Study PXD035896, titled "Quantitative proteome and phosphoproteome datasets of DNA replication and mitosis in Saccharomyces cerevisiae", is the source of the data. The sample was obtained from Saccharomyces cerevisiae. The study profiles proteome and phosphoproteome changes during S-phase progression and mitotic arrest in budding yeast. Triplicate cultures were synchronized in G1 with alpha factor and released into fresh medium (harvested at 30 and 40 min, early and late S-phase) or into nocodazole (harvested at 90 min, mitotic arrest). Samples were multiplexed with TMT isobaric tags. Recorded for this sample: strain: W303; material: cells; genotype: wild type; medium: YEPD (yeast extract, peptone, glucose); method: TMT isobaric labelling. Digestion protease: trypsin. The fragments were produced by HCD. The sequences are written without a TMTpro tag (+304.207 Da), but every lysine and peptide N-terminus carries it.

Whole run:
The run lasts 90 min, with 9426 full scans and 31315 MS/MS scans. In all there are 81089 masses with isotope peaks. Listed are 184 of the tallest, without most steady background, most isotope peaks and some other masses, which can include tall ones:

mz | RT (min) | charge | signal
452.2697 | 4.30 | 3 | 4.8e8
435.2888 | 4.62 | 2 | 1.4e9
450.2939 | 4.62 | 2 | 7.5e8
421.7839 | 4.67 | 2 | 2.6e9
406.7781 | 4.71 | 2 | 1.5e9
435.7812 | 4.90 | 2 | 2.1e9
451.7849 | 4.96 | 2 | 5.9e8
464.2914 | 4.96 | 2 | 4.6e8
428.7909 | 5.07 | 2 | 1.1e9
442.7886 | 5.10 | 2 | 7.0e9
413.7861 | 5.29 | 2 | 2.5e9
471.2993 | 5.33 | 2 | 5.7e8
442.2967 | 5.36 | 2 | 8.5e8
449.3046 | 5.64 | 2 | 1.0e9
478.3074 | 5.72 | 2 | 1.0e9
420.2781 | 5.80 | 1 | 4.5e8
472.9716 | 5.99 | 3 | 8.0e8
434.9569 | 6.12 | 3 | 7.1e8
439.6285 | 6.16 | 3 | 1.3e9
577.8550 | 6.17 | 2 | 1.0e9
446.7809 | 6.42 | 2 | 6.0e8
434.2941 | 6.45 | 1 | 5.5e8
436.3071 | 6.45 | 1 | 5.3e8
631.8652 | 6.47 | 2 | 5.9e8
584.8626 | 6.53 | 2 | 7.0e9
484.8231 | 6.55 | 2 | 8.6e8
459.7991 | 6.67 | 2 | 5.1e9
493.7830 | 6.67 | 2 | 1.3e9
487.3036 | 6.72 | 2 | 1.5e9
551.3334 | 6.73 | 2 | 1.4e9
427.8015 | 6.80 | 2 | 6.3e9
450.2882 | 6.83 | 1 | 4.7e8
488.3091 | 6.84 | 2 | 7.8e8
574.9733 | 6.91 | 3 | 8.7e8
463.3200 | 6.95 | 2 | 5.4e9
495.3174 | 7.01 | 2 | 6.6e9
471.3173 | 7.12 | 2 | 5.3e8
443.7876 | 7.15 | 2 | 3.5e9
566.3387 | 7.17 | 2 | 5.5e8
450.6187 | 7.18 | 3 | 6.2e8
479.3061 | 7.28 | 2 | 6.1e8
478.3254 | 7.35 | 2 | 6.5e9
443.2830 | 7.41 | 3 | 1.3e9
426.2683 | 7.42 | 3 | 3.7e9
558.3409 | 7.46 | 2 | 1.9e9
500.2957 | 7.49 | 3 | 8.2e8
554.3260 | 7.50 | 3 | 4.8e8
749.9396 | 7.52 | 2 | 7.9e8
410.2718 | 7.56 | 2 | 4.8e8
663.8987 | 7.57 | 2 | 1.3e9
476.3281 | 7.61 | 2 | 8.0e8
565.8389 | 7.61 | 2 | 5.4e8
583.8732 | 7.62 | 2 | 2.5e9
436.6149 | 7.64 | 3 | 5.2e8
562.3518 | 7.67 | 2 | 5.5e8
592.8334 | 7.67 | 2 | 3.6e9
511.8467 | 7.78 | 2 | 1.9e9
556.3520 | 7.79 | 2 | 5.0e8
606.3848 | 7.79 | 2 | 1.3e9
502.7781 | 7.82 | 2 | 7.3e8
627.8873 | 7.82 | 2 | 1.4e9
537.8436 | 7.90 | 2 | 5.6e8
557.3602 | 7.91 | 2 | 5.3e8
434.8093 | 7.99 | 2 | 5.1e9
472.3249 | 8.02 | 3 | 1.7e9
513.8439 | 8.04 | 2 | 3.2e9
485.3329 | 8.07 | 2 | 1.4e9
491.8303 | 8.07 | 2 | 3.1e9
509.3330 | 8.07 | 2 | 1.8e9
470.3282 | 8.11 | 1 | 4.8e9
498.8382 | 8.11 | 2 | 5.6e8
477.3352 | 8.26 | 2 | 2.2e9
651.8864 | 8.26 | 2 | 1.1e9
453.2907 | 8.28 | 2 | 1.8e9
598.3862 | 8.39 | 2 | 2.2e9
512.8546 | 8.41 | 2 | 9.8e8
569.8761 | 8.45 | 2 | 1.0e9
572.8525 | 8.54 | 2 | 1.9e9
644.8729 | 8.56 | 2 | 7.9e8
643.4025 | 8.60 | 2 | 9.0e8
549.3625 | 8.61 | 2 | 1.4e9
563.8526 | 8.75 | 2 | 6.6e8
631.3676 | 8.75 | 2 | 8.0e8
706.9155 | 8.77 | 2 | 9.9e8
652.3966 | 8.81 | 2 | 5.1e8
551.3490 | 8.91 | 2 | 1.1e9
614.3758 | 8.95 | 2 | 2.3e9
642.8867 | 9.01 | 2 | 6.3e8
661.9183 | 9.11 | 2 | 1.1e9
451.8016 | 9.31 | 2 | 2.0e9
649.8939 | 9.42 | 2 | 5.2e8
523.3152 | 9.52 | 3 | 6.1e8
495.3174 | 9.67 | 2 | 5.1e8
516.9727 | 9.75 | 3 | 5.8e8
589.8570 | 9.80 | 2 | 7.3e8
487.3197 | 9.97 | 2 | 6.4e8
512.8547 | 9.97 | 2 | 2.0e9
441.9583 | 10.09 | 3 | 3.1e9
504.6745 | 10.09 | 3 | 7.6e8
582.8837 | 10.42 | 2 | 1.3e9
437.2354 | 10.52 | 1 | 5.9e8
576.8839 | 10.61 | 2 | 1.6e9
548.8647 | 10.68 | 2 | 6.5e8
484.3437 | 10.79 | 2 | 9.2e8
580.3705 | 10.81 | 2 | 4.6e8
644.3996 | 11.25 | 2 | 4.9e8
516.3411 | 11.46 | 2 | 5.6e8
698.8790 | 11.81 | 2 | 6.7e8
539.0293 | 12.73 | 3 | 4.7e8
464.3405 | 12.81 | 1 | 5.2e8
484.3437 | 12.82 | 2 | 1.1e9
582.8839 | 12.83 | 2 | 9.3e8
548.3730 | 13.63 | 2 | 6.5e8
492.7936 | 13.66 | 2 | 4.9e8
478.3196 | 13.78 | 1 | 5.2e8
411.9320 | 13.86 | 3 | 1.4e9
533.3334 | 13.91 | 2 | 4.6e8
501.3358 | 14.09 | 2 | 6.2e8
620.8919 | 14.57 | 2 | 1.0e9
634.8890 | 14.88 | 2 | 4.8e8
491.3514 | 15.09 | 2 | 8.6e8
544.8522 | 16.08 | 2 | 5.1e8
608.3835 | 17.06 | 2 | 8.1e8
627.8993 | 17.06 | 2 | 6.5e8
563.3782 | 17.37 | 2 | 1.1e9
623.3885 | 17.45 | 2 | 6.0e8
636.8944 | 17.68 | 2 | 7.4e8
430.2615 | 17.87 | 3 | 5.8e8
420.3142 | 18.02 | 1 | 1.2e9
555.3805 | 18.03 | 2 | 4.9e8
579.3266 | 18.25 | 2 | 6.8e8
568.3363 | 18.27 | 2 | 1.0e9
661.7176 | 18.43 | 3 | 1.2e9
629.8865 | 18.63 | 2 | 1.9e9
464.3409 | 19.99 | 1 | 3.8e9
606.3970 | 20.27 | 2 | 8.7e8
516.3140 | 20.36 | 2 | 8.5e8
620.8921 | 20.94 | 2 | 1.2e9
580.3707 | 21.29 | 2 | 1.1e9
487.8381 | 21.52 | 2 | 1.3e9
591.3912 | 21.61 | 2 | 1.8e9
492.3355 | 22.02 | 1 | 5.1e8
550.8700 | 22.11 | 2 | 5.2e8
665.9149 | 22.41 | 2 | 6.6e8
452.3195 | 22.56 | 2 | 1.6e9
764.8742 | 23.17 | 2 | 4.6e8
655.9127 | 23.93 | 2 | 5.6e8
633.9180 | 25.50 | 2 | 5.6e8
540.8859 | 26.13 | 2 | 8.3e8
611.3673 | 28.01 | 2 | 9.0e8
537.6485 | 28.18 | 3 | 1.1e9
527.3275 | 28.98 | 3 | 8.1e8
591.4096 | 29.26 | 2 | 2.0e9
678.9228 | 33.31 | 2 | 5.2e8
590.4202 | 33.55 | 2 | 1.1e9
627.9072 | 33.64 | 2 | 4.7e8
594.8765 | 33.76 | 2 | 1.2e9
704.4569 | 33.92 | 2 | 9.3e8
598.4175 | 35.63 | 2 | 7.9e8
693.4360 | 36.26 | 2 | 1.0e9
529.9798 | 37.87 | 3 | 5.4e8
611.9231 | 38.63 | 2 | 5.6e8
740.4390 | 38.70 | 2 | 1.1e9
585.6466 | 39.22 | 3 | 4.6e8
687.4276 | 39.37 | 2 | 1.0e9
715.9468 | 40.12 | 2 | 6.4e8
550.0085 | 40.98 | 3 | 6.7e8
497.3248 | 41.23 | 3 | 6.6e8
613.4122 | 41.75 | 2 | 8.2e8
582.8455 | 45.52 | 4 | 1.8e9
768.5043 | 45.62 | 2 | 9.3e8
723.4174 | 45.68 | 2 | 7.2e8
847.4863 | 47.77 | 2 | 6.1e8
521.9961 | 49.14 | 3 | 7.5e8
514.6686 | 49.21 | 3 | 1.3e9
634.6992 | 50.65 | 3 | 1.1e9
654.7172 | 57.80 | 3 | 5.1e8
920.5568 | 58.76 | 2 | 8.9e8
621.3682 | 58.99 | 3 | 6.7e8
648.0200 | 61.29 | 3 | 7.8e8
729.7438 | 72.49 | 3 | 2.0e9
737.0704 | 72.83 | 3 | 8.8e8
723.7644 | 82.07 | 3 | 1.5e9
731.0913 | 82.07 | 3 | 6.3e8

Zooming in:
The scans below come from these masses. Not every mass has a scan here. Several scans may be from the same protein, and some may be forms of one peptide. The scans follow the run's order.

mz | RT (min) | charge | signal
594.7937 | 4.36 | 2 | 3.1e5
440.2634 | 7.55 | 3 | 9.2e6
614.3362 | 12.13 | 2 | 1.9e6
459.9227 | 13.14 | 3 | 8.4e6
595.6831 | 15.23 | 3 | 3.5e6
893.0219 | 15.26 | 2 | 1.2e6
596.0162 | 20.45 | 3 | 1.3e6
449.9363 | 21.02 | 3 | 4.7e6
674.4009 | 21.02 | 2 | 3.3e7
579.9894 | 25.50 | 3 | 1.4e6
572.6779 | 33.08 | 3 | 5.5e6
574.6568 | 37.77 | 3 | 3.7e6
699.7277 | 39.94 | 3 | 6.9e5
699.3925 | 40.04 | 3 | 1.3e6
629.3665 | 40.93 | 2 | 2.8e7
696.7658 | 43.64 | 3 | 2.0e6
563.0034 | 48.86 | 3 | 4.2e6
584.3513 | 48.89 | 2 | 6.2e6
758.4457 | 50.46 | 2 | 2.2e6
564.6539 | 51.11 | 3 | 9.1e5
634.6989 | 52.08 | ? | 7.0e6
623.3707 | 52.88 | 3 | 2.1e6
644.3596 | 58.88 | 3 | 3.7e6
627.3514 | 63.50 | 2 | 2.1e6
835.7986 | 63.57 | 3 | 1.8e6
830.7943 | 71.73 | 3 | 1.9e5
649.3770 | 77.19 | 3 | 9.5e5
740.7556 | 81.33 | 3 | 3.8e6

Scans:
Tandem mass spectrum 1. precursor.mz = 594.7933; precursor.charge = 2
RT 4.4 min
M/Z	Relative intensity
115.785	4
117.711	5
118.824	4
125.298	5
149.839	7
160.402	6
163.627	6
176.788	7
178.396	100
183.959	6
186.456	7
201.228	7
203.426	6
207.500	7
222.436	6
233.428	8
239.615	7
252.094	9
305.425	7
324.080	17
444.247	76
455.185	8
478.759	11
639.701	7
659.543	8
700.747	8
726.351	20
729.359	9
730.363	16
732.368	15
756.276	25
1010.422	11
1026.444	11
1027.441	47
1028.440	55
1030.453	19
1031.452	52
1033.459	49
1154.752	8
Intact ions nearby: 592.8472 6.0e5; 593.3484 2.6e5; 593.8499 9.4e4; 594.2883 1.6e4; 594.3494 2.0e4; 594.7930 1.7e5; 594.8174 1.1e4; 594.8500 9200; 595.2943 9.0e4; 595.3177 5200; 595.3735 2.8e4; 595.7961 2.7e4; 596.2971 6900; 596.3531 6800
What each peak is: -
Ranking: no reliable match

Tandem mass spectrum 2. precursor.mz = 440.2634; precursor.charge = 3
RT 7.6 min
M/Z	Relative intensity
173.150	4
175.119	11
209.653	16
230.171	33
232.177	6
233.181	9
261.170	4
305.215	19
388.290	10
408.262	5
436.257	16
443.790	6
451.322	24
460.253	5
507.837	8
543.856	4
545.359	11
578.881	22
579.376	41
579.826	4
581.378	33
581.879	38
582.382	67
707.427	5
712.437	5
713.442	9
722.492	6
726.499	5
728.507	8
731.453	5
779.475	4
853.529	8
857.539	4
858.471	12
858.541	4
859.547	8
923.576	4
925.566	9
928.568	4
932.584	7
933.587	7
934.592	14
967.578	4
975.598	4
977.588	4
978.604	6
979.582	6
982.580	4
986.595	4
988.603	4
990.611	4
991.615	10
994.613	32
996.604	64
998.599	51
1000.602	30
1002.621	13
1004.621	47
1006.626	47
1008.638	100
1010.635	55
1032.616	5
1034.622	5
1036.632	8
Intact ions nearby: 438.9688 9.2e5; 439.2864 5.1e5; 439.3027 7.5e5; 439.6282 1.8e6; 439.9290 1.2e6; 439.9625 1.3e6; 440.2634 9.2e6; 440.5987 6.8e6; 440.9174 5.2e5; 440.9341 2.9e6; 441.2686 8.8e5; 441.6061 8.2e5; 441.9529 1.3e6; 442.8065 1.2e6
What each peak is: 175.119 y1 +R, 460.253 y4 +GLD, 858.471 y8, 859.547 b5, 305.215 tag ion
Ranking: {"RPSTIGLDR": "85%", "other": "15%"}
Source protein: Protein VHS2 (VHS2, P40463)

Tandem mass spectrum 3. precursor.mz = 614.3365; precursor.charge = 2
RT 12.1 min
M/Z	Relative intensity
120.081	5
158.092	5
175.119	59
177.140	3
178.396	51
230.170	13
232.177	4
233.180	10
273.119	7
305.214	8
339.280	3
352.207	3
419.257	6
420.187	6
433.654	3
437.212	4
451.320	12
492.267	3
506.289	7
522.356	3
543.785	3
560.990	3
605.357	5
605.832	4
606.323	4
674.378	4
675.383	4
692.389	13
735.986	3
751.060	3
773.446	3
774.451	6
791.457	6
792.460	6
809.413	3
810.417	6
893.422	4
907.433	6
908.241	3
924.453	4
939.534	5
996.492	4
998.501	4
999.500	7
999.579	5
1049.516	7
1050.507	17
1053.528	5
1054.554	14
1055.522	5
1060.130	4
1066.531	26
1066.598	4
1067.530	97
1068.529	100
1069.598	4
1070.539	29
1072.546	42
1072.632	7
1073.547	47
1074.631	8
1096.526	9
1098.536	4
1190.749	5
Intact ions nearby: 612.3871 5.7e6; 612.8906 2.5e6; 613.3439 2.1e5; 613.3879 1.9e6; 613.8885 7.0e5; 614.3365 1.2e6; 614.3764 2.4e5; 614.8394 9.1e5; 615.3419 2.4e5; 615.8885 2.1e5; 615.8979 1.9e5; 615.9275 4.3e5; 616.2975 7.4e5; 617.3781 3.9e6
What each peak is: 175.119 y1 +R, 437.212 y3 +FD, 809.413 y7, 419.257 b1 +N, 506.289 b2 +S, 605.357 b3 +V, 692.389 b4 +S, 791.457 b5 +V, 158.092 y1-NH3, 273.119 y2-NH3, 420.187 y3-NH3, 674.378 b4-H2O, 773.446 b5-H2O, 120.081 immonium F, 305.214 tag ion
Ranking: {"NSVSVFDR": "80%", "other": "20%"}
Source protein: Mitotic spindle-associated protein SHE1 (SHE1, P38200), if the peptide is right

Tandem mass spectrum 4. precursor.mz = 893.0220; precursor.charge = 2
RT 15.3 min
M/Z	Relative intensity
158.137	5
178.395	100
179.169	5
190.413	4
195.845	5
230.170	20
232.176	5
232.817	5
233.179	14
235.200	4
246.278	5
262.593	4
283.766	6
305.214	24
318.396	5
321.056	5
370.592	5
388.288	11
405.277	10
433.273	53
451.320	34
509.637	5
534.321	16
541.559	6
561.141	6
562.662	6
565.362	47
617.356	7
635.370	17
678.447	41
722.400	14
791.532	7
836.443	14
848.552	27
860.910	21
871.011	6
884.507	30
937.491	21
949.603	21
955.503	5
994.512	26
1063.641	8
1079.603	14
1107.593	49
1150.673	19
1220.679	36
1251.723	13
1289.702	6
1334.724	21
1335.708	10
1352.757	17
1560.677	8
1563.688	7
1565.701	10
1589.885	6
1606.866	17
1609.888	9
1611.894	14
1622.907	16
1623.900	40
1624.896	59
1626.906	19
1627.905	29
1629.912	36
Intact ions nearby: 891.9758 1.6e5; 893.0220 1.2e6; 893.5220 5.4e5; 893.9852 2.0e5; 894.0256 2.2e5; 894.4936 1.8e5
What each peak is: 451.320 y1 +K, 565.362 y2 +N, 678.447 y3 +L, 791.532 y4 +L, 848.552 y5 +G, 949.603 y6 +T, 1063.641 y7 +N, 1150.673 y8 +S, 1251.723 y9 +T, 433.273 b1 +Q, 534.321 b2 +T, 635.370 b3 +T, 722.400 b4 +S, 836.443 b5 +N, 937.491 b6 +T, 994.512 b7 +G, 1107.593 b8 +L, 1220.679 b9 +L, 1334.724 b10 +N, 617.356 b3-H2O, 405.277 a1, 1079.603 a8, 884.507 precursor-NH3 2+, 305.214 tag ion
Ranking: {"QTTSNTGLLNK": "99%"}
Source protein: Ubiquitin carboxyl-terminal hydrolase RPN11 (RPN11, P43588)

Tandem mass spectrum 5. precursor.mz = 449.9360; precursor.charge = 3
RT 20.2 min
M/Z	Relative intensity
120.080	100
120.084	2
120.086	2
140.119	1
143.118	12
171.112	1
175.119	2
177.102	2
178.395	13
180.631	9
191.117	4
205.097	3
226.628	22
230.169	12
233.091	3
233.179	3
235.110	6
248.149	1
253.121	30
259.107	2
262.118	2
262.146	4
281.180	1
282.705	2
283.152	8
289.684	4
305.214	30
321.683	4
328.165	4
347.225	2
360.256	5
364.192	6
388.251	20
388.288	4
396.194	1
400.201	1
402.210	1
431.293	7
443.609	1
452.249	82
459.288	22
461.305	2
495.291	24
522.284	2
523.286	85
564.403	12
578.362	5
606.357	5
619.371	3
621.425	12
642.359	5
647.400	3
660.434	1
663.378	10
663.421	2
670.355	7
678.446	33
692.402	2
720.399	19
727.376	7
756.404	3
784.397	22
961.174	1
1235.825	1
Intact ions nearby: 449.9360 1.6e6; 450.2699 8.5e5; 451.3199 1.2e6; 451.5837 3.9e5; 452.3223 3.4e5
What each peak is: 564.403 y2 +LK, 282.705 y2 2+, 621.425 y3 +G, 678.446 y4 +G, 452.249 b1 +M[Oxidation], 523.286 b2 +A, 670.355 b3 +F, 727.376 b4 +G, 784.397 b5 +G, 660.434 y4-H2O, 459.288 b2-CH4SO, 606.357 b3-CH4SO, 663.378 b4-CH4SO, 720.399 b5-CH4SO, 495.291 a2, 642.359 a3, 756.404 a5, 143.118 int(GL-CO), 171.112 int(GL), 177.102 int(FG-CO), 205.097 int(FG), 262.118 int(FGG), 120.080 immonium F, 305.214 tag ion
Ranking: {"M[Oxidation]AFGGLK": "99%"}
Source protein: Cytochrome c isoform 1 (CYC1, P00044)

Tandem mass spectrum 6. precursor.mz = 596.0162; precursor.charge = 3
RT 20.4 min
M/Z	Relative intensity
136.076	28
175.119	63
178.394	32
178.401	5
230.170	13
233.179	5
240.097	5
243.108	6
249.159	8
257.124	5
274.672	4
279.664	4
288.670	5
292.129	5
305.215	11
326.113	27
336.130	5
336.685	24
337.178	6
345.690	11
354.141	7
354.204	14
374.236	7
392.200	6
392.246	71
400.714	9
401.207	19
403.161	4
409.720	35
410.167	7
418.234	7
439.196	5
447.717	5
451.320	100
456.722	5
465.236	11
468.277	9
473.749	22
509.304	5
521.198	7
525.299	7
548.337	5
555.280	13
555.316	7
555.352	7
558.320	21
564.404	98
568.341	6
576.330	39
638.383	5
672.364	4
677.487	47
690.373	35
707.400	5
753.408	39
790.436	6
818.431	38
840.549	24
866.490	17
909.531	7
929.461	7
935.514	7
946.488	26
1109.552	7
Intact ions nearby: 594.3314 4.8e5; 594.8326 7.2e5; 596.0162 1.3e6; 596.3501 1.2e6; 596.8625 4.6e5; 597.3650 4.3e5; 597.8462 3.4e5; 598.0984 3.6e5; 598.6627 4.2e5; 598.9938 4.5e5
What each peak is: 451.320 y1 +K, 564.404 y2 +L, 677.487 y3 +L, 840.549 y4 +Y, 392.246 b1 +S, 576.330 b3 +PS, 690.373 b4 +N, 818.431 b5 +Q, 946.488 b6 +Q, 1109.552 b7 +Y, 558.320 b3-H2O, 672.364 b4-H2O, 929.461 b6-NH3, 548.337 a3, 790.436 a5, 243.108 int(NQ), 257.124 int(QQ), 292.129 int(QY), 136.076 immonium Y, 305.215 tag ion
Ranking: {"SPSNQQYLLK": "99%"}
Source protein: Protein VHS2 (VHS2, P40463)

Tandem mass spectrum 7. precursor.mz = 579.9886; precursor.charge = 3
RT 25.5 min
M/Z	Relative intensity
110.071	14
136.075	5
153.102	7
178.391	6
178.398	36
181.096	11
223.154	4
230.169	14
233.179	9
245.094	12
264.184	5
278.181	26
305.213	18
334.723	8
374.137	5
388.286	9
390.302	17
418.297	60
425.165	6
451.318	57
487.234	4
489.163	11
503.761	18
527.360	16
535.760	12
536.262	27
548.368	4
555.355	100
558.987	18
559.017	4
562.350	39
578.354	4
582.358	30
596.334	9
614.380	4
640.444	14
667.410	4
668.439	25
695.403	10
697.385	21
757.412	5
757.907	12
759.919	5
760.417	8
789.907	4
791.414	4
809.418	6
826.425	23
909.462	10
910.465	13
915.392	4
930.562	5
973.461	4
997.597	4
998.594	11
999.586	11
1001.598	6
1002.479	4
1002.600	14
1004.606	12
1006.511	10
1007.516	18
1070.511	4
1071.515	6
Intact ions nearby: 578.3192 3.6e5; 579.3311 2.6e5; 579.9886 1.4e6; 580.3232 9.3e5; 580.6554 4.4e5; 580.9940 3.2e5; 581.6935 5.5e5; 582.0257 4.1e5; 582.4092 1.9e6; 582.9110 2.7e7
What each peak is: 451.318 y1 +K, 582.358 y2 +M, 697.385 y3 +D, 826.425 y4 +E, 973.461 y5 +M[Oxidation], 487.234 y5 2+, 1070.511 y6 +P, 535.760 y6 2+, 418.297 b1 +I, 555.355 b2 +H, 278.181 b2 2+, 668.439 b3 +L, 334.723 b3 2+, 909.462 y5-CH4SO, 1006.511 y6-CH4SO, 503.761 y6-CH4SO 2+, 390.302 a1, 527.360 a2, 640.444 a3, 245.094 int(PM[Oxidation]), 374.137 int(PM[Oxidation]E), 489.163 int(PM[Oxidation]ED), 110.071 immonium H, 305.213 tag ion
Ranking: {"IHLPM[Oxidation]EDMK": "99%"}
Source protein: Small ribosomal subunit protein uS8m (MRPS8, Q03799)

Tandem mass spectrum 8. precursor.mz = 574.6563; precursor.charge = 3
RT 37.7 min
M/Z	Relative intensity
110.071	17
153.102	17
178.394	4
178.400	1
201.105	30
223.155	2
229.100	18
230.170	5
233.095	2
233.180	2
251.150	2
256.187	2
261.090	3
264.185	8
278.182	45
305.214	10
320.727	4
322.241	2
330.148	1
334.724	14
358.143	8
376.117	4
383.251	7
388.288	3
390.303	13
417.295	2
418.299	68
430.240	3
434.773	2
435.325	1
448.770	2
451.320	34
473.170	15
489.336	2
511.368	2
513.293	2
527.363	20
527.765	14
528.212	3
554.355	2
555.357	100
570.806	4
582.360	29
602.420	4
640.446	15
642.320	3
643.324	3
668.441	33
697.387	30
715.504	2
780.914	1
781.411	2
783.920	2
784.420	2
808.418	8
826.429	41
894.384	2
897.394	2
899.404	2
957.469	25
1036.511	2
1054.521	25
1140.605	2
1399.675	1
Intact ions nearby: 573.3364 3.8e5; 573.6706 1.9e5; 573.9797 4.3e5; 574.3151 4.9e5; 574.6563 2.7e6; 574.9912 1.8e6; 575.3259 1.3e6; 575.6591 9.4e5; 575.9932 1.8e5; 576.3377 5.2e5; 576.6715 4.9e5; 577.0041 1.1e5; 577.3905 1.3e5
Against scan 7, this peptide measures about 16.00 Da lighter. The peaks in common include that scan's b2, b2 2+, b3, b3 2+, y1, y2, y3 and y4. Moved by the same mass, divided by the ion's charge: that scan's y5 to 957.469, y6 to 1054.521, y6 2+ to 527.765.
What each peak is: 451.320 y1 +K, 582.360 y2 +M, 697.387 y3 +D, 826.429 y4 +E, 957.469 y5 +M, 1054.521 y6 +P, 527.765 y6 2+, 418.299 b1 +I, 555.357 b2 +H, 278.182 b2 2+, 668.441 b3 +L, 334.724 b3 2+, 383.251 b4 2+ +P, 448.770 b5 2+ +M, 513.293 b6 2+ +E, 1140.605 b7 +D, 570.806 b7 2+, 808.418 y4-H2O, 1036.511 y6-H2O, 390.303 a1, 527.363 a2, 640.446 a3, 201.105 int(PM-CO), 223.155 int(HL-CO), 229.100 int(PM), 233.095 int(ME-CO), 251.150 int(HL), 261.090 int(ME), 358.143 int(PME), 376.117 int(MED), 473.170 int(PMED), 110.071 immonium H, 305.214 tag ion
Ranking: {"IHLPMEDMK": "99%"}
Source protein: Small ribosomal subunit protein uS8m (MRPS8, Q03799)

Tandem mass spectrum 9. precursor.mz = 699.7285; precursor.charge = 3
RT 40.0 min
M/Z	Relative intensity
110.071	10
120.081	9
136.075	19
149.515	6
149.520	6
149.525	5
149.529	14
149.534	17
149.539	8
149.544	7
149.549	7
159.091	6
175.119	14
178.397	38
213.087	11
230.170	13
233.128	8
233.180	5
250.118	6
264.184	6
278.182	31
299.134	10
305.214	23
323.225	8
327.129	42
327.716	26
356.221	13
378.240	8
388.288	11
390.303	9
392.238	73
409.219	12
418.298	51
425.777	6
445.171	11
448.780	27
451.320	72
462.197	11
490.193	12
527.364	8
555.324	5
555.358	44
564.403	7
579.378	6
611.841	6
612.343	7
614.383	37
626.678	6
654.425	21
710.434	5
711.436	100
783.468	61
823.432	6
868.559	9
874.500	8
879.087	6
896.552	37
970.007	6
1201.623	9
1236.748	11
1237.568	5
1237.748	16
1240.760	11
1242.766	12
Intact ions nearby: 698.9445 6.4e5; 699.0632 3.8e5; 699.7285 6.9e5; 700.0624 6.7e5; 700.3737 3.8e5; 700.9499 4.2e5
What each peak is: 451.320 y1 +K, 614.383 y2 +Y, 711.436 y3 +P, 356.221 y3 2+, 874.500 y4 +Y, 418.298 b1 +L, 555.358 b2 +H, 278.182 b2 2+, 654.425 b3 +V, 327.716 b3 2+, 783.468 b4 +E, 392.238 b4 2+, 896.552 b5 +L, 448.780 b5 2+, 611.841 b8 2+ +PDN, 823.432 b11 2+ +YPY, 390.303 a1, 527.364 a2, 868.559 a5, 213.087 int(PD), 327.129 int(PDN), 490.193 int(PDNY), 110.071 immonium H, 136.075 immonium Y, 305.214 tag ion, 612.343 b8 2+ isotope
Ranking: {"LHVELPDNYPYK via the M+1 peak": "99%"}
Source protein: Ubiquitin-conjugating enzyme E2-24 kDa (UBC8, P28263)

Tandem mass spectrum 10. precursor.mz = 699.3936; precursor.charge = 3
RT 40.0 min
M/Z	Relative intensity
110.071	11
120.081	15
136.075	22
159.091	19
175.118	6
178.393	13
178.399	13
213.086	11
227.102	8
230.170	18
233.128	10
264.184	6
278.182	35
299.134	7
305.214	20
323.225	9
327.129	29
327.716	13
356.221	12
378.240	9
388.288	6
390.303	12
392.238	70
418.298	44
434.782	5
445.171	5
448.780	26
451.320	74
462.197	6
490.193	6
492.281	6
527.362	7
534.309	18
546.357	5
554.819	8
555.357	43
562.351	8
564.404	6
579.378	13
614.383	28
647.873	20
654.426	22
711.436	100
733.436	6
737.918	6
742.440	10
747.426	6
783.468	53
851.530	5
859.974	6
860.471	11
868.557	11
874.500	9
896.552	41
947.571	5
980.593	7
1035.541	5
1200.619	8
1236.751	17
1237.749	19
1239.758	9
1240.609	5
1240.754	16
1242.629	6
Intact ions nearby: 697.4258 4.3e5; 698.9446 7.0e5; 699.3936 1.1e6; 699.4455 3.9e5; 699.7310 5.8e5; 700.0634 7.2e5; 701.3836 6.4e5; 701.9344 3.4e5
What each peak is: 451.320 y1 +K, 614.383 y2 +Y, 711.436 y3 +P, 356.221 y3 2+, 874.500 y4 +Y, 1200.619 y7 +PDN, 418.298 b1 +L, 555.357 b2 +H, 278.182 b2 2+, 654.426 b3 +V, 327.716 b3 2+, 783.468 b4 +E, 392.238 b4 2+, 896.552 b5 +L, 448.780 b5 2+, 554.819 b7 2+ +PD, 390.303 a1, 527.362 a2, 868.557 a5, 213.086 int(PD), 327.129 int(PDN), 490.193 int(PDNY), 110.071 immonium H, 136.075 immonium Y, 305.214 tag ion
Ranking: {"LHVELPDNYPYK": "99%"}
Source protein: Ubiquitin-conjugating enzyme E2-24 kDa (UBC8, P28263)

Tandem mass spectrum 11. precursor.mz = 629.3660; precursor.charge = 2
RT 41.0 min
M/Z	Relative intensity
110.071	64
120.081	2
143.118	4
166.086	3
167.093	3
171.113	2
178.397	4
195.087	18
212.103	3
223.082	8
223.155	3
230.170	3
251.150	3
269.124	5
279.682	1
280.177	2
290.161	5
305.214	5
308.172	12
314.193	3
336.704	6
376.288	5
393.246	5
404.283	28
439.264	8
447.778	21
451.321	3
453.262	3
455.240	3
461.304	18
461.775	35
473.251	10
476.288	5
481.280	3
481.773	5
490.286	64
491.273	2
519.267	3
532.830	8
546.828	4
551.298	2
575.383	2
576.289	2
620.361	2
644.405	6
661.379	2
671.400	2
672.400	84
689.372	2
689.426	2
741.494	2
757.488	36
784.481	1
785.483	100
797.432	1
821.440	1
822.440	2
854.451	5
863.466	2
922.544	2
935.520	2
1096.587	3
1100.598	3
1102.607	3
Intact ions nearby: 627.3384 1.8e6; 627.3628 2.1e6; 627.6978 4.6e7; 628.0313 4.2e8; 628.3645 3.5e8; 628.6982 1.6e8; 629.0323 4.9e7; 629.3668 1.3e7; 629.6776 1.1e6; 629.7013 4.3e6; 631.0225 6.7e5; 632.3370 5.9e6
What each peak is: 166.086 y1 +F, 473.251 y4 +HGI, 797.432 y7 +PNL, 854.451 y8 +G, 404.283 b1 +V, 461.304 b2 +G, 672.400 b4 +PN, 785.483 b5 +L, 922.544 b6 +H, 461.775 b6 2+, 490.286 b7 2+ +G, 546.828 b8 2+ +I, 455.240 y4-H2O, 453.262 b6-NH3 2+, 481.280 b7-H2O 2+, 481.773 b7-NH3 2+, 376.288 a1, 644.405 a4, 757.488 a5, 620.361 precursor-H2O 2+, 143.118 int(GI-CO), 167.093 int(HG-CO), 171.113 int(GI), 195.087 int(HG), 212.103 int(PN), 223.155 int(LH-CO), 251.150 int(LH), 269.124 int(GPN), 308.172 int(LHG), 519.267 int(PNLHG), 110.071 immonium H, 120.081 immonium F, 305.214 tag ion
Ranking: {"VGPNLHGIF": "99%"}
Source protein: Cytochrome c isoform 1 (CYC1, P00044) (or a close relative)

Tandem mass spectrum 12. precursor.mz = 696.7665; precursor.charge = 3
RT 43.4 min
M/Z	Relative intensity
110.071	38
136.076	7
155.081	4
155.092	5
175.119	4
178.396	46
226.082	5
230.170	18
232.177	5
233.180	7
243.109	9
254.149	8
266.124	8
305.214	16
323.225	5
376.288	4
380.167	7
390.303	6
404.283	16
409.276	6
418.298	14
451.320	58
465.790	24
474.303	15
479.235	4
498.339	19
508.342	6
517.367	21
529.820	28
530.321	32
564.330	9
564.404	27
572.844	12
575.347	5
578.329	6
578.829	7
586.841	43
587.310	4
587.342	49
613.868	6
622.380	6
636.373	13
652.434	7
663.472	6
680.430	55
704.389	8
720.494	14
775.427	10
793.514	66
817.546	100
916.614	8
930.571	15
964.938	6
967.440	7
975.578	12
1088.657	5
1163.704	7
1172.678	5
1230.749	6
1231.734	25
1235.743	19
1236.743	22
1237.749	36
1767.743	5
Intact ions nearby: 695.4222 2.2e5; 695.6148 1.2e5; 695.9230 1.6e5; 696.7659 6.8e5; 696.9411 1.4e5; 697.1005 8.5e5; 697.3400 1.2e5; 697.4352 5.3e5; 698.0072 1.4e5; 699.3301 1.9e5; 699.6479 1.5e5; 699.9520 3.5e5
What each peak is: 451.320 y1 +K, 564.404 y2 +L, 663.472 y3 +V, 720.494 y4 +G, 817.546 y5 +P, 409.276 y5 2+, 916.614 y6 +V, 404.283 b1 +V, 517.367 b2 +L, 680.430 b3 +Y, 793.514 b4 +I, 930.571 b5 +H, 465.790 b5 2+, 529.820 b6 2+ +Q, 1172.678 b7 +N, 586.841 b7 2+, 636.373 b8 2+ +V, 578.329 b7-NH3 2+, 376.288 a1, 652.434 a3, 155.081 int(PG), 243.109 int(QN), 254.149 int(VPG), 266.124 int(HQ), 380.167 int(HQN), 479.235 int(HQNV), 110.071 immonium H, 136.076 immonium Y, 305.214 tag ion, 530.321 b6 2+ isotope, 578.829 b7-NH3 2+ isotope, 587.342 b7 2+ isotope
Ranking: {"VLYIHQNVPGVLK": "99%"}
Source protein: D-3-phosphoglycerate dehydrogenase 1 (SER3, P40054)

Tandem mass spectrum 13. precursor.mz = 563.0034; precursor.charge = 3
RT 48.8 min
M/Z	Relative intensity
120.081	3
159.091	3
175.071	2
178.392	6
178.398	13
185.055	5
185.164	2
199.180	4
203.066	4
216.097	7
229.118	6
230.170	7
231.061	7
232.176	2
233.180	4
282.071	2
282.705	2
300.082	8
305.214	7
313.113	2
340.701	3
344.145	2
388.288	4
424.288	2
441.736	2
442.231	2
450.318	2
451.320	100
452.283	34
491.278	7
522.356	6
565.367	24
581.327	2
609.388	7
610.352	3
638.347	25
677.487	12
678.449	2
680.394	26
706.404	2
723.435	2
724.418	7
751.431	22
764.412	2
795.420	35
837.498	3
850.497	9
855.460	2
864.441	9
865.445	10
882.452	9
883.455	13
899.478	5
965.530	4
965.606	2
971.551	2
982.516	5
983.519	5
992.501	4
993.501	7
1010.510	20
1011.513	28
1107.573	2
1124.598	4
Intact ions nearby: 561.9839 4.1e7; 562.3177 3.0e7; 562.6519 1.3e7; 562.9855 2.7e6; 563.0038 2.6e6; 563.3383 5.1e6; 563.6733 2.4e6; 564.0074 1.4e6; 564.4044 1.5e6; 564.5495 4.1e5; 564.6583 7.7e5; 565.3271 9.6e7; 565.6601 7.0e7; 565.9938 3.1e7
What each peak is: 451.320 y1 +K, 282.705 y2 2+ +I, 677.487 y3 +L, 452.283 b1 +F, 565.367 b2 +L, 680.394 b3 +D, 795.420 b4 +D, 882.452 b5 +S, 1010.510 b6 +Q, 864.441 b5-H2O, 992.501 b6-H2O, 424.288 a1, 982.516 a6, 175.071 int(DS-CO), 185.055 int(DS-H2O), 203.066 int(DS), 216.097 int(SQ), 229.118 int(LD), 231.061 int(DD), 344.145 int(LDD), 120.081 immonium F, 305.214 tag ion, 865.445 b5-H2O isotope, 983.519 a6 isotope
Ranking: {"FLDDSQLIK": "99%"}
Source protein: RNA end formation protein 2 (REF2, P42073)

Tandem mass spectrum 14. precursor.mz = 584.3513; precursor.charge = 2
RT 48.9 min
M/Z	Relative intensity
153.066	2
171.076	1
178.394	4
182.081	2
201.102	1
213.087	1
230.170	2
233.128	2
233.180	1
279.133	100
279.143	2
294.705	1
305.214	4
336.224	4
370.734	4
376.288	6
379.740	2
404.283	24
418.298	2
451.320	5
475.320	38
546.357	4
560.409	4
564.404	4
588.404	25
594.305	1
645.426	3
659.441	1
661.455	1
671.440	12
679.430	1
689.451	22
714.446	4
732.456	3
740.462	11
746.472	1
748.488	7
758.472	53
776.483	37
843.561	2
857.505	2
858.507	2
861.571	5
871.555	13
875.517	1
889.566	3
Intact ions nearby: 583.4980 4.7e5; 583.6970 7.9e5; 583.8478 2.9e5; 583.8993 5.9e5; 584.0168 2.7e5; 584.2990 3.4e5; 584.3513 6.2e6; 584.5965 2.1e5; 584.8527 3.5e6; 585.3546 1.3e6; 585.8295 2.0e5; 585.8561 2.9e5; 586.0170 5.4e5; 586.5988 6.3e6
What each peak is: 182.081 y1 +Y, 279.133 y2 +P, 404.283 b1 +V, 475.320 b2 +A, 588.404 b3 +L, 689.451 b4 +T, 776.483 b5 +S, 889.566 b6 +I, 671.440 b4-H2O, 758.472 b5-H2O, 871.555 b6-H2O, 376.288 a1, 560.409 a3, 661.455 a4, 748.488 a5, 861.571 a6, 305.214 tag ion
Ranking: {"VALTSIPY": "99%"}
Source protein: Small ribosomal subunit protein uS8m (MRPS8, Q03799)

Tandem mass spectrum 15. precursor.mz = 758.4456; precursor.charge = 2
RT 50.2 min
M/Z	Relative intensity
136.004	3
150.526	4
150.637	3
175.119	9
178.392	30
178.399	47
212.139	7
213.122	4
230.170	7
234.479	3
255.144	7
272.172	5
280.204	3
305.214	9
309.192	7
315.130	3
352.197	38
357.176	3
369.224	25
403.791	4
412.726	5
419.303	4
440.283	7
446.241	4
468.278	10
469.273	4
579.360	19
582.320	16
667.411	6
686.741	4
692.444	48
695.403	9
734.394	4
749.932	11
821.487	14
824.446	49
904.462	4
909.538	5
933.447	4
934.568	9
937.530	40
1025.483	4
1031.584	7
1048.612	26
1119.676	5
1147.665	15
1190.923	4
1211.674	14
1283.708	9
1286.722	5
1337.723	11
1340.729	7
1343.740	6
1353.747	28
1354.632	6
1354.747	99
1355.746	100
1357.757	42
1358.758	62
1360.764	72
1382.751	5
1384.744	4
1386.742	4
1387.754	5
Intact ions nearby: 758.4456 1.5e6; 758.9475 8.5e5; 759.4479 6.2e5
What each peak is: 175.119 y1 +R, 272.172 y2 +P, 369.224 y3 +P, 579.360 y5 +PL, 692.444 y6 +L, 821.487 y7 +E, 934.568 y8 +I, 1048.612 y9 +N, 468.278 b1 +Y, 582.320 b2 +N, 695.403 b3 +I, 824.446 b4 +E, 937.530 b5 +L, 1147.665 b7 +PL, 255.144 y2-NH3, 352.197 y3-NH3, 1031.584 y9-NH3, 440.283 a1, 667.411 a3, 909.538 a5, 1119.676 a7, 749.932 precursor-NH3 2+, 357.176 int(NIE), 305.214 tag ion
Ranking: {"YNIELPLPPR": "99%"}
Source protein: 26S proteasome regulatory subunit 7 homolog (RPT1, P33299)

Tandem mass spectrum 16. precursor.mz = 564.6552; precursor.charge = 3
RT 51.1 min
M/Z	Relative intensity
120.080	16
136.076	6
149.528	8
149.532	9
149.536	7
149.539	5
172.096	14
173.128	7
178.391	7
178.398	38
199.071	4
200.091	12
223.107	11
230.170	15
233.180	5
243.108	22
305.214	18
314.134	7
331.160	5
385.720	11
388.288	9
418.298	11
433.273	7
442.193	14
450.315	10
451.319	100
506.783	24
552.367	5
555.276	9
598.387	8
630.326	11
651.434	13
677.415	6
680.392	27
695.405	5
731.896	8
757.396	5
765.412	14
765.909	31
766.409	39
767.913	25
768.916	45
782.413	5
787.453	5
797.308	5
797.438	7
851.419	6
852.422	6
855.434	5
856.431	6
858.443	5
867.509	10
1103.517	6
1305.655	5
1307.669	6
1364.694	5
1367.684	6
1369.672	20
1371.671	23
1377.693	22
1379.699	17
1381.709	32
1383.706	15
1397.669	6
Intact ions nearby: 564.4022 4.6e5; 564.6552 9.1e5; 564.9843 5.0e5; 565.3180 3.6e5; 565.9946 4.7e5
What each peak is: -
Ranking: unknown

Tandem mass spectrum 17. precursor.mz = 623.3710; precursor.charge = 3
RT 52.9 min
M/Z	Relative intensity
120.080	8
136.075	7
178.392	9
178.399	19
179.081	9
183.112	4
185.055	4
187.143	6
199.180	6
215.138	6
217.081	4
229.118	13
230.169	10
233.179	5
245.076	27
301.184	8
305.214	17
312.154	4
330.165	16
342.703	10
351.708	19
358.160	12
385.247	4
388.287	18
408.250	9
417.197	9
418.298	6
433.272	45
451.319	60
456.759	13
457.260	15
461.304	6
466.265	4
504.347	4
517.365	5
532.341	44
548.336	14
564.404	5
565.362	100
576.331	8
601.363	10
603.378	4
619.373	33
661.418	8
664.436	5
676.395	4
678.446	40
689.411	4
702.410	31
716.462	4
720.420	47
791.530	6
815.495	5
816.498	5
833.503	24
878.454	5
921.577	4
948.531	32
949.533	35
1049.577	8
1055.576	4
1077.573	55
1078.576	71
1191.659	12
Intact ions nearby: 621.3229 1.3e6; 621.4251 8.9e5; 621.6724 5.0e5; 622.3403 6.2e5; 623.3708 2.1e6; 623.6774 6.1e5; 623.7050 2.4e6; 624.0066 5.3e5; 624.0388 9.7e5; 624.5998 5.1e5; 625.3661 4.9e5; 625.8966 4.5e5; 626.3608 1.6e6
What each peak is: 451.319 y1 +K, 565.362 y2 +N, 678.446 y3 +L, 791.530 y4 +L, 433.272 b1 +Q, 532.341 b2 +V, 619.373 b3 +S, 720.420 b4 +T, 833.503 b5 +L, 948.531 b6 +D, 1077.573 b7 +E, 548.336 y2-NH3, 661.418 y3-NH3, 601.363 b3-H2O, 702.410 b4-H2O, 815.495 b5-H2O, 504.347 a2, 1049.577 a7, 187.143 int(TL-CO), 215.138 int(TL), 217.081 int(DE-CO), 229.118 int(LD), 245.076 int(DE), 312.154 int(TLD-H2O), 330.165 int(TLD), 358.160 int(LDE), 417.197 int(STLD), 305.214 tag ion, 816.498 b5-H2O isotope, 949.533 b6 isotope, 1078.576 b7 isotope
Ranking: {"QVSTLDELLNK": "99%"}
Source protein: D-3-phosphoglycerate dehydrogenase 1 (SER3, P40054) (or a close relative)

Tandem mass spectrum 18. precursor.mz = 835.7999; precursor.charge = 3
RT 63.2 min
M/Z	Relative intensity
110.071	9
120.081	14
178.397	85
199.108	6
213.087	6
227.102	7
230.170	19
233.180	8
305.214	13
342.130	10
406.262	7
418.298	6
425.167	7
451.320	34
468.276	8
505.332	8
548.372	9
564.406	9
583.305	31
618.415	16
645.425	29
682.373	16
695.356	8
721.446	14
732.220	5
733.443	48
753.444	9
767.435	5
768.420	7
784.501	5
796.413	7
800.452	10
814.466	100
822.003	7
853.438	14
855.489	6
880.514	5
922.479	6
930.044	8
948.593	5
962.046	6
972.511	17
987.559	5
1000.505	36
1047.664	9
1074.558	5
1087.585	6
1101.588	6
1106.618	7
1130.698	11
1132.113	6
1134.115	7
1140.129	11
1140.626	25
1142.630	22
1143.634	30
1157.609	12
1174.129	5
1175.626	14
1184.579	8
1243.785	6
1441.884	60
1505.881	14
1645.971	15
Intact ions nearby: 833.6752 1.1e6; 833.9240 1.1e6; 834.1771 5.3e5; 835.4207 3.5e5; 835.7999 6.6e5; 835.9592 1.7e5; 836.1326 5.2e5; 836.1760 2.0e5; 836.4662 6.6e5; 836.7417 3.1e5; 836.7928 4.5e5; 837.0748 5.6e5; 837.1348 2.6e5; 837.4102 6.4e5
What each peak is: 451.320 y1 +K, 548.372 y2 +P, 645.425 y3 +P, 948.593 y5 +FR, 1047.664 y6 +V, 1505.881 y10, 753.444 y10 2+, 855.489 y12 2+ +GF, 962.046 y14 2+ +VN, 468.276 b1 +Y, 583.305 b2 +D, 682.373 b3 +V, 796.413 b4 +N, 853.438 b5 +G, 1000.505 b6 +F, 784.501 y4-NH3, 1130.698 y7-CH4SO, 1243.785 y8-CH4SO, 1441.884 y10-CH4SO, 721.446 y10-CH4SO 2+, 1645.971 y12-CH4SO, 930.044 y14-CH4SO 2+, 922.479 b13-NH3 2+, 768.420 a4, 972.511 a6, 814.466 precursor-CH4SO 3+, 120.081 immonium F, 305.214 tag ion
Ranking: {"YDVNGFPTLM[Oxidation]VFRPPK": "99%"}
Source protein: Protein disulfide-isomerase MPD1 (MPD1, Q12404)

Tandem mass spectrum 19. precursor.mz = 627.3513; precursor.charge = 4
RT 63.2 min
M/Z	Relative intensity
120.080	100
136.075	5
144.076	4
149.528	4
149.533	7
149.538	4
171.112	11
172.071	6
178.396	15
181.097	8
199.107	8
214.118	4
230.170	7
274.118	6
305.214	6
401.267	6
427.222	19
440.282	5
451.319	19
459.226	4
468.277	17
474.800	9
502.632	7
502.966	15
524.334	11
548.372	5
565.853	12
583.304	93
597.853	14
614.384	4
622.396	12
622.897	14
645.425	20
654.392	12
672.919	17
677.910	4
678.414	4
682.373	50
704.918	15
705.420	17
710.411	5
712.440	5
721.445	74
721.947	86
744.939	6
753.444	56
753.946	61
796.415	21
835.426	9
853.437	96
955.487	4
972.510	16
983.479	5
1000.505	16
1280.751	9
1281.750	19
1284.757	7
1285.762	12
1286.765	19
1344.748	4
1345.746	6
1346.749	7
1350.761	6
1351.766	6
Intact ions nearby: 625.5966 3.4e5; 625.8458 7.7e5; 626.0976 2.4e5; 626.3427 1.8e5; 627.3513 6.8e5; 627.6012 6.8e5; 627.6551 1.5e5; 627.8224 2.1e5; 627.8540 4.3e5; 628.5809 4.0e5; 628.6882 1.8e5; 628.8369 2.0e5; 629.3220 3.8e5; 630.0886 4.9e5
What each peak is: 451.319 y1 +K, 548.372 y2 +P, 645.425 y3 +P, 401.267 y4 2+ +R, 474.800 y5 2+ +F, 524.334 y6 2+ +V, 597.853 y7 2+ +M[Oxidation], 654.392 y8 2+ +L, 704.918 y9 2+ +T, 753.444 y10 2+ +P, 502.632 y10 3+, 468.277 b1 +Y, 583.304 b2 +D, 682.373 b3 +V, 796.415 b4 +N, 853.437 b5 +G, 1000.505 b6 +F, 565.853 y7-CH4SO 2+, 622.396 y8-CH4SO 2+, 672.919 y9-CH4SO 2+, 721.445 y10-CH4SO 2+, 835.426 b5-H2O, 983.479 b6-NH3, 440.282 a1, 972.510 a6, 144.076 int(NG-CO), 171.112 int(PT-CO), 172.071 int(NG), 181.097 int(PT-H2O), 199.107 int(PT), 214.118 int(VN), 459.226 int(PTLM[Oxidation]), 120.080 immonium F, 136.075 immonium Y, 305.214 tag ion, 502.966 y10 3+ isotope, 622.897 y8-CH4SO 2+ isotope, 705.420 y9 2+ isotope, 721.947 y10-CH4SO 2+ isotope, 753.946 y10 2+ isotope
Ranking: {"YDVNGFPTLM[Oxidation]VFRPPK via the M+1 peak": "99%"}
Source protein: Protein disulfide-isomerase MPD1 (MPD1, Q12404)

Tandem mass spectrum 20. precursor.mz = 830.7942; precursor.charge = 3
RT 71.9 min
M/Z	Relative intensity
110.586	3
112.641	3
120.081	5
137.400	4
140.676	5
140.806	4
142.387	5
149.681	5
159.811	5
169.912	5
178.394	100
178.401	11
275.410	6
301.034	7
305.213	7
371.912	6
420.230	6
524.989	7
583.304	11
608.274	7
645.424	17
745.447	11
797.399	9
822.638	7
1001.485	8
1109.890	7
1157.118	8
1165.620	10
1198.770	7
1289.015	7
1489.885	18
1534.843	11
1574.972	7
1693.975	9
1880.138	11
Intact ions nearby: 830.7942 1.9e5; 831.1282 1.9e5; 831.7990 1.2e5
What each peak is: 645.424 y3 +PPK, 1489.885 y10, 745.447 y10 2+, 1693.975 y12 +GF, 583.304 b2 +YD, 797.399 b4 +VN[Deamidated], 1001.485 b6 +GF, 120.081 immonium F, 305.213 tag ion
Ranking: {"YDVN[Deamidated]GFPTLMVFRPPK": "45%", "other": "55%"}
Source protein: Protein disulfide-isomerase MPD1 (MPD1, Q12404), if the peptide is right

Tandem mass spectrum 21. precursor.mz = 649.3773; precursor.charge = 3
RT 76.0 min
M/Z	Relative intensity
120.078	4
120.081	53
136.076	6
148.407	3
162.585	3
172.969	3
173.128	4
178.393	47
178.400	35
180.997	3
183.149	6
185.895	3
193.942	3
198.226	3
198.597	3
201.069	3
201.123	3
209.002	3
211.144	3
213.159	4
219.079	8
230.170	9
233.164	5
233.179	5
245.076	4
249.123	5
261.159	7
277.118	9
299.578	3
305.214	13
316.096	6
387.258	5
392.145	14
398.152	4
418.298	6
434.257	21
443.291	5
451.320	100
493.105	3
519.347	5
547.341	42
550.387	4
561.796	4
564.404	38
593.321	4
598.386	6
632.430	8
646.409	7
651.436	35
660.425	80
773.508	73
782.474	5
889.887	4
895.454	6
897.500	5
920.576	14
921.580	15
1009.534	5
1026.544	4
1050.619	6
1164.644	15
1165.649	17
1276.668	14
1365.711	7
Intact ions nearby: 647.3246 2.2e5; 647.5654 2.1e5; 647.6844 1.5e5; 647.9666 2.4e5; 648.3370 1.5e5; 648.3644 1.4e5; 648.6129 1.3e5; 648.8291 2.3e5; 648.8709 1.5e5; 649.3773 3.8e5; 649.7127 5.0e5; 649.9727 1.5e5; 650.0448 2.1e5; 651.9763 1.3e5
What each peak is: 451.320 y1 +K, 564.404 y2 +I, 651.436 y3 +S, 782.474 y4 +M, 897.500 y5 +D, 1026.544 y6 +E, 434.257 b1 +E, 547.341 b2 +I, 660.425 b3 +I, 773.508 b4 +L, 920.576 b5 +F, 1164.644 b7 +ED, 519.347 a2, 632.430 a3, 173.128 int(SI-CO), 201.069 int(MS-H2O), 201.123 int(SI), 219.079 int(MS), 233.164 int(LF-CO), 245.076 int(ED), 249.123 int(FE-CO), 261.159 int(LF), 277.118 int(FE), 392.145 int(FED), 120.081 immonium F, 305.214 tag ion, 921.580 b5 isotope, 1165.649 b7 isotope
Ranking: {"EIILFEDMSIK": "99%"}
Source protein: RNA end formation protein 2 (REF2, P42073)

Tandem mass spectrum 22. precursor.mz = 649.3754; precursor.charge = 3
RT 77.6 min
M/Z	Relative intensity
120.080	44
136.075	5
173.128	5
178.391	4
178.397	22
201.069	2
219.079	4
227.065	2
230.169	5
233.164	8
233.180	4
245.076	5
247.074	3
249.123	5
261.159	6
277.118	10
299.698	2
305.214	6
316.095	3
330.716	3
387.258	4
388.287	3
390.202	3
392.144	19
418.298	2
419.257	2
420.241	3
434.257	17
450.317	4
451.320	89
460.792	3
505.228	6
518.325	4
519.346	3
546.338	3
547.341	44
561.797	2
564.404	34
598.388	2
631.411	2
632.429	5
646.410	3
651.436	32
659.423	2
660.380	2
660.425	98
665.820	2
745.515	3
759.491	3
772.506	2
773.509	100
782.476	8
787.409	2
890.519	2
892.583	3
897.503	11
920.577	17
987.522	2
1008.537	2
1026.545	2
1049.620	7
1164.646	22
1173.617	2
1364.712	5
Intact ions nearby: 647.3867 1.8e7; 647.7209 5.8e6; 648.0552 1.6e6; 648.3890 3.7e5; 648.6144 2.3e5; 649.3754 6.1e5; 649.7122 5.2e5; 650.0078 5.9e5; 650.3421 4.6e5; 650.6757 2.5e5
The same precursor as scan 21, but 2 min later. The peaks in common include scan 21's b5, b7, y1, y2, y3, y4, y5 and y6.
What each peak is: 451.320 y1 +K, 564.404 y2 +I, 651.436 y3 +S, 782.476 y4 +M, 897.503 y5 +D, 1026.545 y6 +E, 1173.617 y7 +F, 434.257 b1 +E, 547.341 b2 +I, 660.425 b3 +I, 773.509 b4 +L, 920.577 b5 +F, 1049.620 b6 +E, 1164.646 b7 +D, 1008.537 y6-H2O, 1364.712 b9-H2O, 519.346 a2, 632.429 a3, 745.515 a4, 892.583 a5, 201.069 int(MS-H2O), 219.079 int(MS), 227.065 int(ED-H2O), 233.164 int(LF-CO), 245.076 int(ED), 247.074 int(DM), 249.123 int(FE-CO), 261.159 int(LF), 277.118 int(FE), 390.202 int(LFE), 392.144 int(FED), 505.228 int(LFED), 120.080 immonium F, 305.214 tag ion
Ranking: {"EIILFEDMSIK": "99%"}
Source protein: RNA end formation protein 2 (REF2, P42073)

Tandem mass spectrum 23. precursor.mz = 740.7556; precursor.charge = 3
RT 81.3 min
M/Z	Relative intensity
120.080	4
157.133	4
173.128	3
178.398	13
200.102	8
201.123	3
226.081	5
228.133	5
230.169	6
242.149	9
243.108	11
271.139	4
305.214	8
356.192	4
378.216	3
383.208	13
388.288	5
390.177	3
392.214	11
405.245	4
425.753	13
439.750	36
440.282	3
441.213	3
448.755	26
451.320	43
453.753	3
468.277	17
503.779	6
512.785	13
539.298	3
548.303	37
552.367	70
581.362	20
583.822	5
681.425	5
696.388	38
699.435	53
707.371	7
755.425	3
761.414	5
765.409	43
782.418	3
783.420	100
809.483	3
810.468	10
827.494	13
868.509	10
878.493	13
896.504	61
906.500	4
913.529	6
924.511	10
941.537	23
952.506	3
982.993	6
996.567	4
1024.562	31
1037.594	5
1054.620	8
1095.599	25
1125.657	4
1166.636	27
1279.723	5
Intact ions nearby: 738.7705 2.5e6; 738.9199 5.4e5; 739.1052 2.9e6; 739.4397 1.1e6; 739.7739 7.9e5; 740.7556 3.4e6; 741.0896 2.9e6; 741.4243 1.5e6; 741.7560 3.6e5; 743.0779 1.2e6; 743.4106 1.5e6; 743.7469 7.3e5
What each peak is: 451.320 y1 +K, 552.367 y2 +T, 699.435 y3 +F, 827.494 y4 +Q, 941.537 y5 +N, 1054.620 y6 +L, 1125.657 y7 +A, 468.277 b1 +Y, 581.362 b2 +I, 696.388 b3 +D, 783.420 b4 +S, 896.504 b5 +L, 1024.562 b6 +Q, 1095.599 b7 +A, 1166.636 b8 +A, 1279.723 b9 +L, 681.425 y3-H2O, 809.483 y4-H2O, 810.468 y4-NH3, 405.245 y4-H2O 2+, 924.511 y5-NH3, 1037.594 y6-NH3, 765.409 b4-H2O, 878.493 b5-H2O, 440.282 a1, 755.425 a4, 868.509 a5, 996.567 a6, 173.128 int(SL-CO), 200.102 int(QA), 201.123 int(SL), 228.133 int(LN), 242.149 int(LQ), 243.108 int(NQ), 271.139 int(QAA), 356.192 int(LNQ), 390.177 int(NQF), 120.080 immonium F, 305.214 tag ion
Ranking: {"YIDSLQAALNQFTK": "99%"}
Source protein: RNA end formation protein 2 (REF2, P42073)

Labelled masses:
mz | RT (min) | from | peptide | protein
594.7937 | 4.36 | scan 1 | unknown | -
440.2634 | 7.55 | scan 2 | RPSTIGLDR | VHS2
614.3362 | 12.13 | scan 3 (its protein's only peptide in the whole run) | NSVSVFDR (uncertain) | SHE1, if the peptide is right (rests on one peptide)
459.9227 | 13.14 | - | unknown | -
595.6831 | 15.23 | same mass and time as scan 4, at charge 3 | QTTSNTGLLNK | RPN11
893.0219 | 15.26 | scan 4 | QTTSNTGLLNK | RPN11
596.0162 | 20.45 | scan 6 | SPSNQQYLLK | VHS2
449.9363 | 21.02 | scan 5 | M[Oxidation]AFGGLK | CYC1
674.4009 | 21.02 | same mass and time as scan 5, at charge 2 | M[Oxidation]AFGGLK | CYC1
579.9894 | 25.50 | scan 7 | IHLPM[Oxidation]EDMK | MRPS8
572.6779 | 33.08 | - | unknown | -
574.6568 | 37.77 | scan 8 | IHLPMEDMK | MRPS8
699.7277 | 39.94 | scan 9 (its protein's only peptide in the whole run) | LHVELPDNYPYK via the M+1 peak | UBC8 (rests on one peptide)
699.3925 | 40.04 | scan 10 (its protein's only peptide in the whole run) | LHVELPDNYPYK | UBC8 (rests on one peptide)
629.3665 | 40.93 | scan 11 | VGPNLHGIF | CYC1 (or a close relative)
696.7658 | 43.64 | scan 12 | VLYIHQNVPGVLK | SER3
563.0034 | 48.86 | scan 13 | FLDDSQLIK | REF2
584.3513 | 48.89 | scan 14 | VALTSIPY | MRPS8
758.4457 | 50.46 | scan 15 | YNIELPLPPR | RPT1
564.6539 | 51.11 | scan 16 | unknown | -
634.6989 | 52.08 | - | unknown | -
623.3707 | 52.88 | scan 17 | QVSTLDELLNK | SER3 (or a close relative)
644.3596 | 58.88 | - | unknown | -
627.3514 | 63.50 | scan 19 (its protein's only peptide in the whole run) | YDVNGFPTLM[Oxidation]VFRPPK via the M+1 peak | MPD1 (rests on one peptide)
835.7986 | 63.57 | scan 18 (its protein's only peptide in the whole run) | YDVNGFPTLM[Oxidation]VFRPPK | MPD1 (rests on one peptide)
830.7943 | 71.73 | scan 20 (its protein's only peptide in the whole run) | YDVN[Deamidated]GFPTLMVFRPPK (only a guess) | MPD1, if the peptide is right (rests on one peptide)
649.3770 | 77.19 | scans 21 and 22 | EIILFEDMSIK | REF2
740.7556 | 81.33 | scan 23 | YIDSLQAALNQFTK | REF2

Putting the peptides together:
- Scans 2 and 6: 2 peptides of Protein VHS2 (VHS2, P40463). These scans cover residues 157-165 and 301-310 of its 436 residues.
- Scans 5 and 11: 2 peptides of Cytochrome c isoform 1 (CYC1, P00044). These scans cover residues 34-42 and 86-92 of its 109 residues. 1 of the peptides could also come from a close relative.
- Scans 7, 8 and 14: 2 peptides of Small ribosomal subunit protein uS8m (MRPS8, Q03799). These scans cover residues 21-28 and 99-107 of its 155 residues.
- Scans 12 and 17: 2 peptides of D-3-phosphoglycerate dehydrogenase 1 (SER3, P40054). These scans cover residues 240-250 and 400-412 of its 469 residues. 1 of the peptides could also come from a close relative.
- Scans 13, 21, 22 and 23: 3 peptides of RNA end formation protein 2 (REF2, P42073). These scans cover residues 47-60, 374-382 and 414-424 of its 533 residues.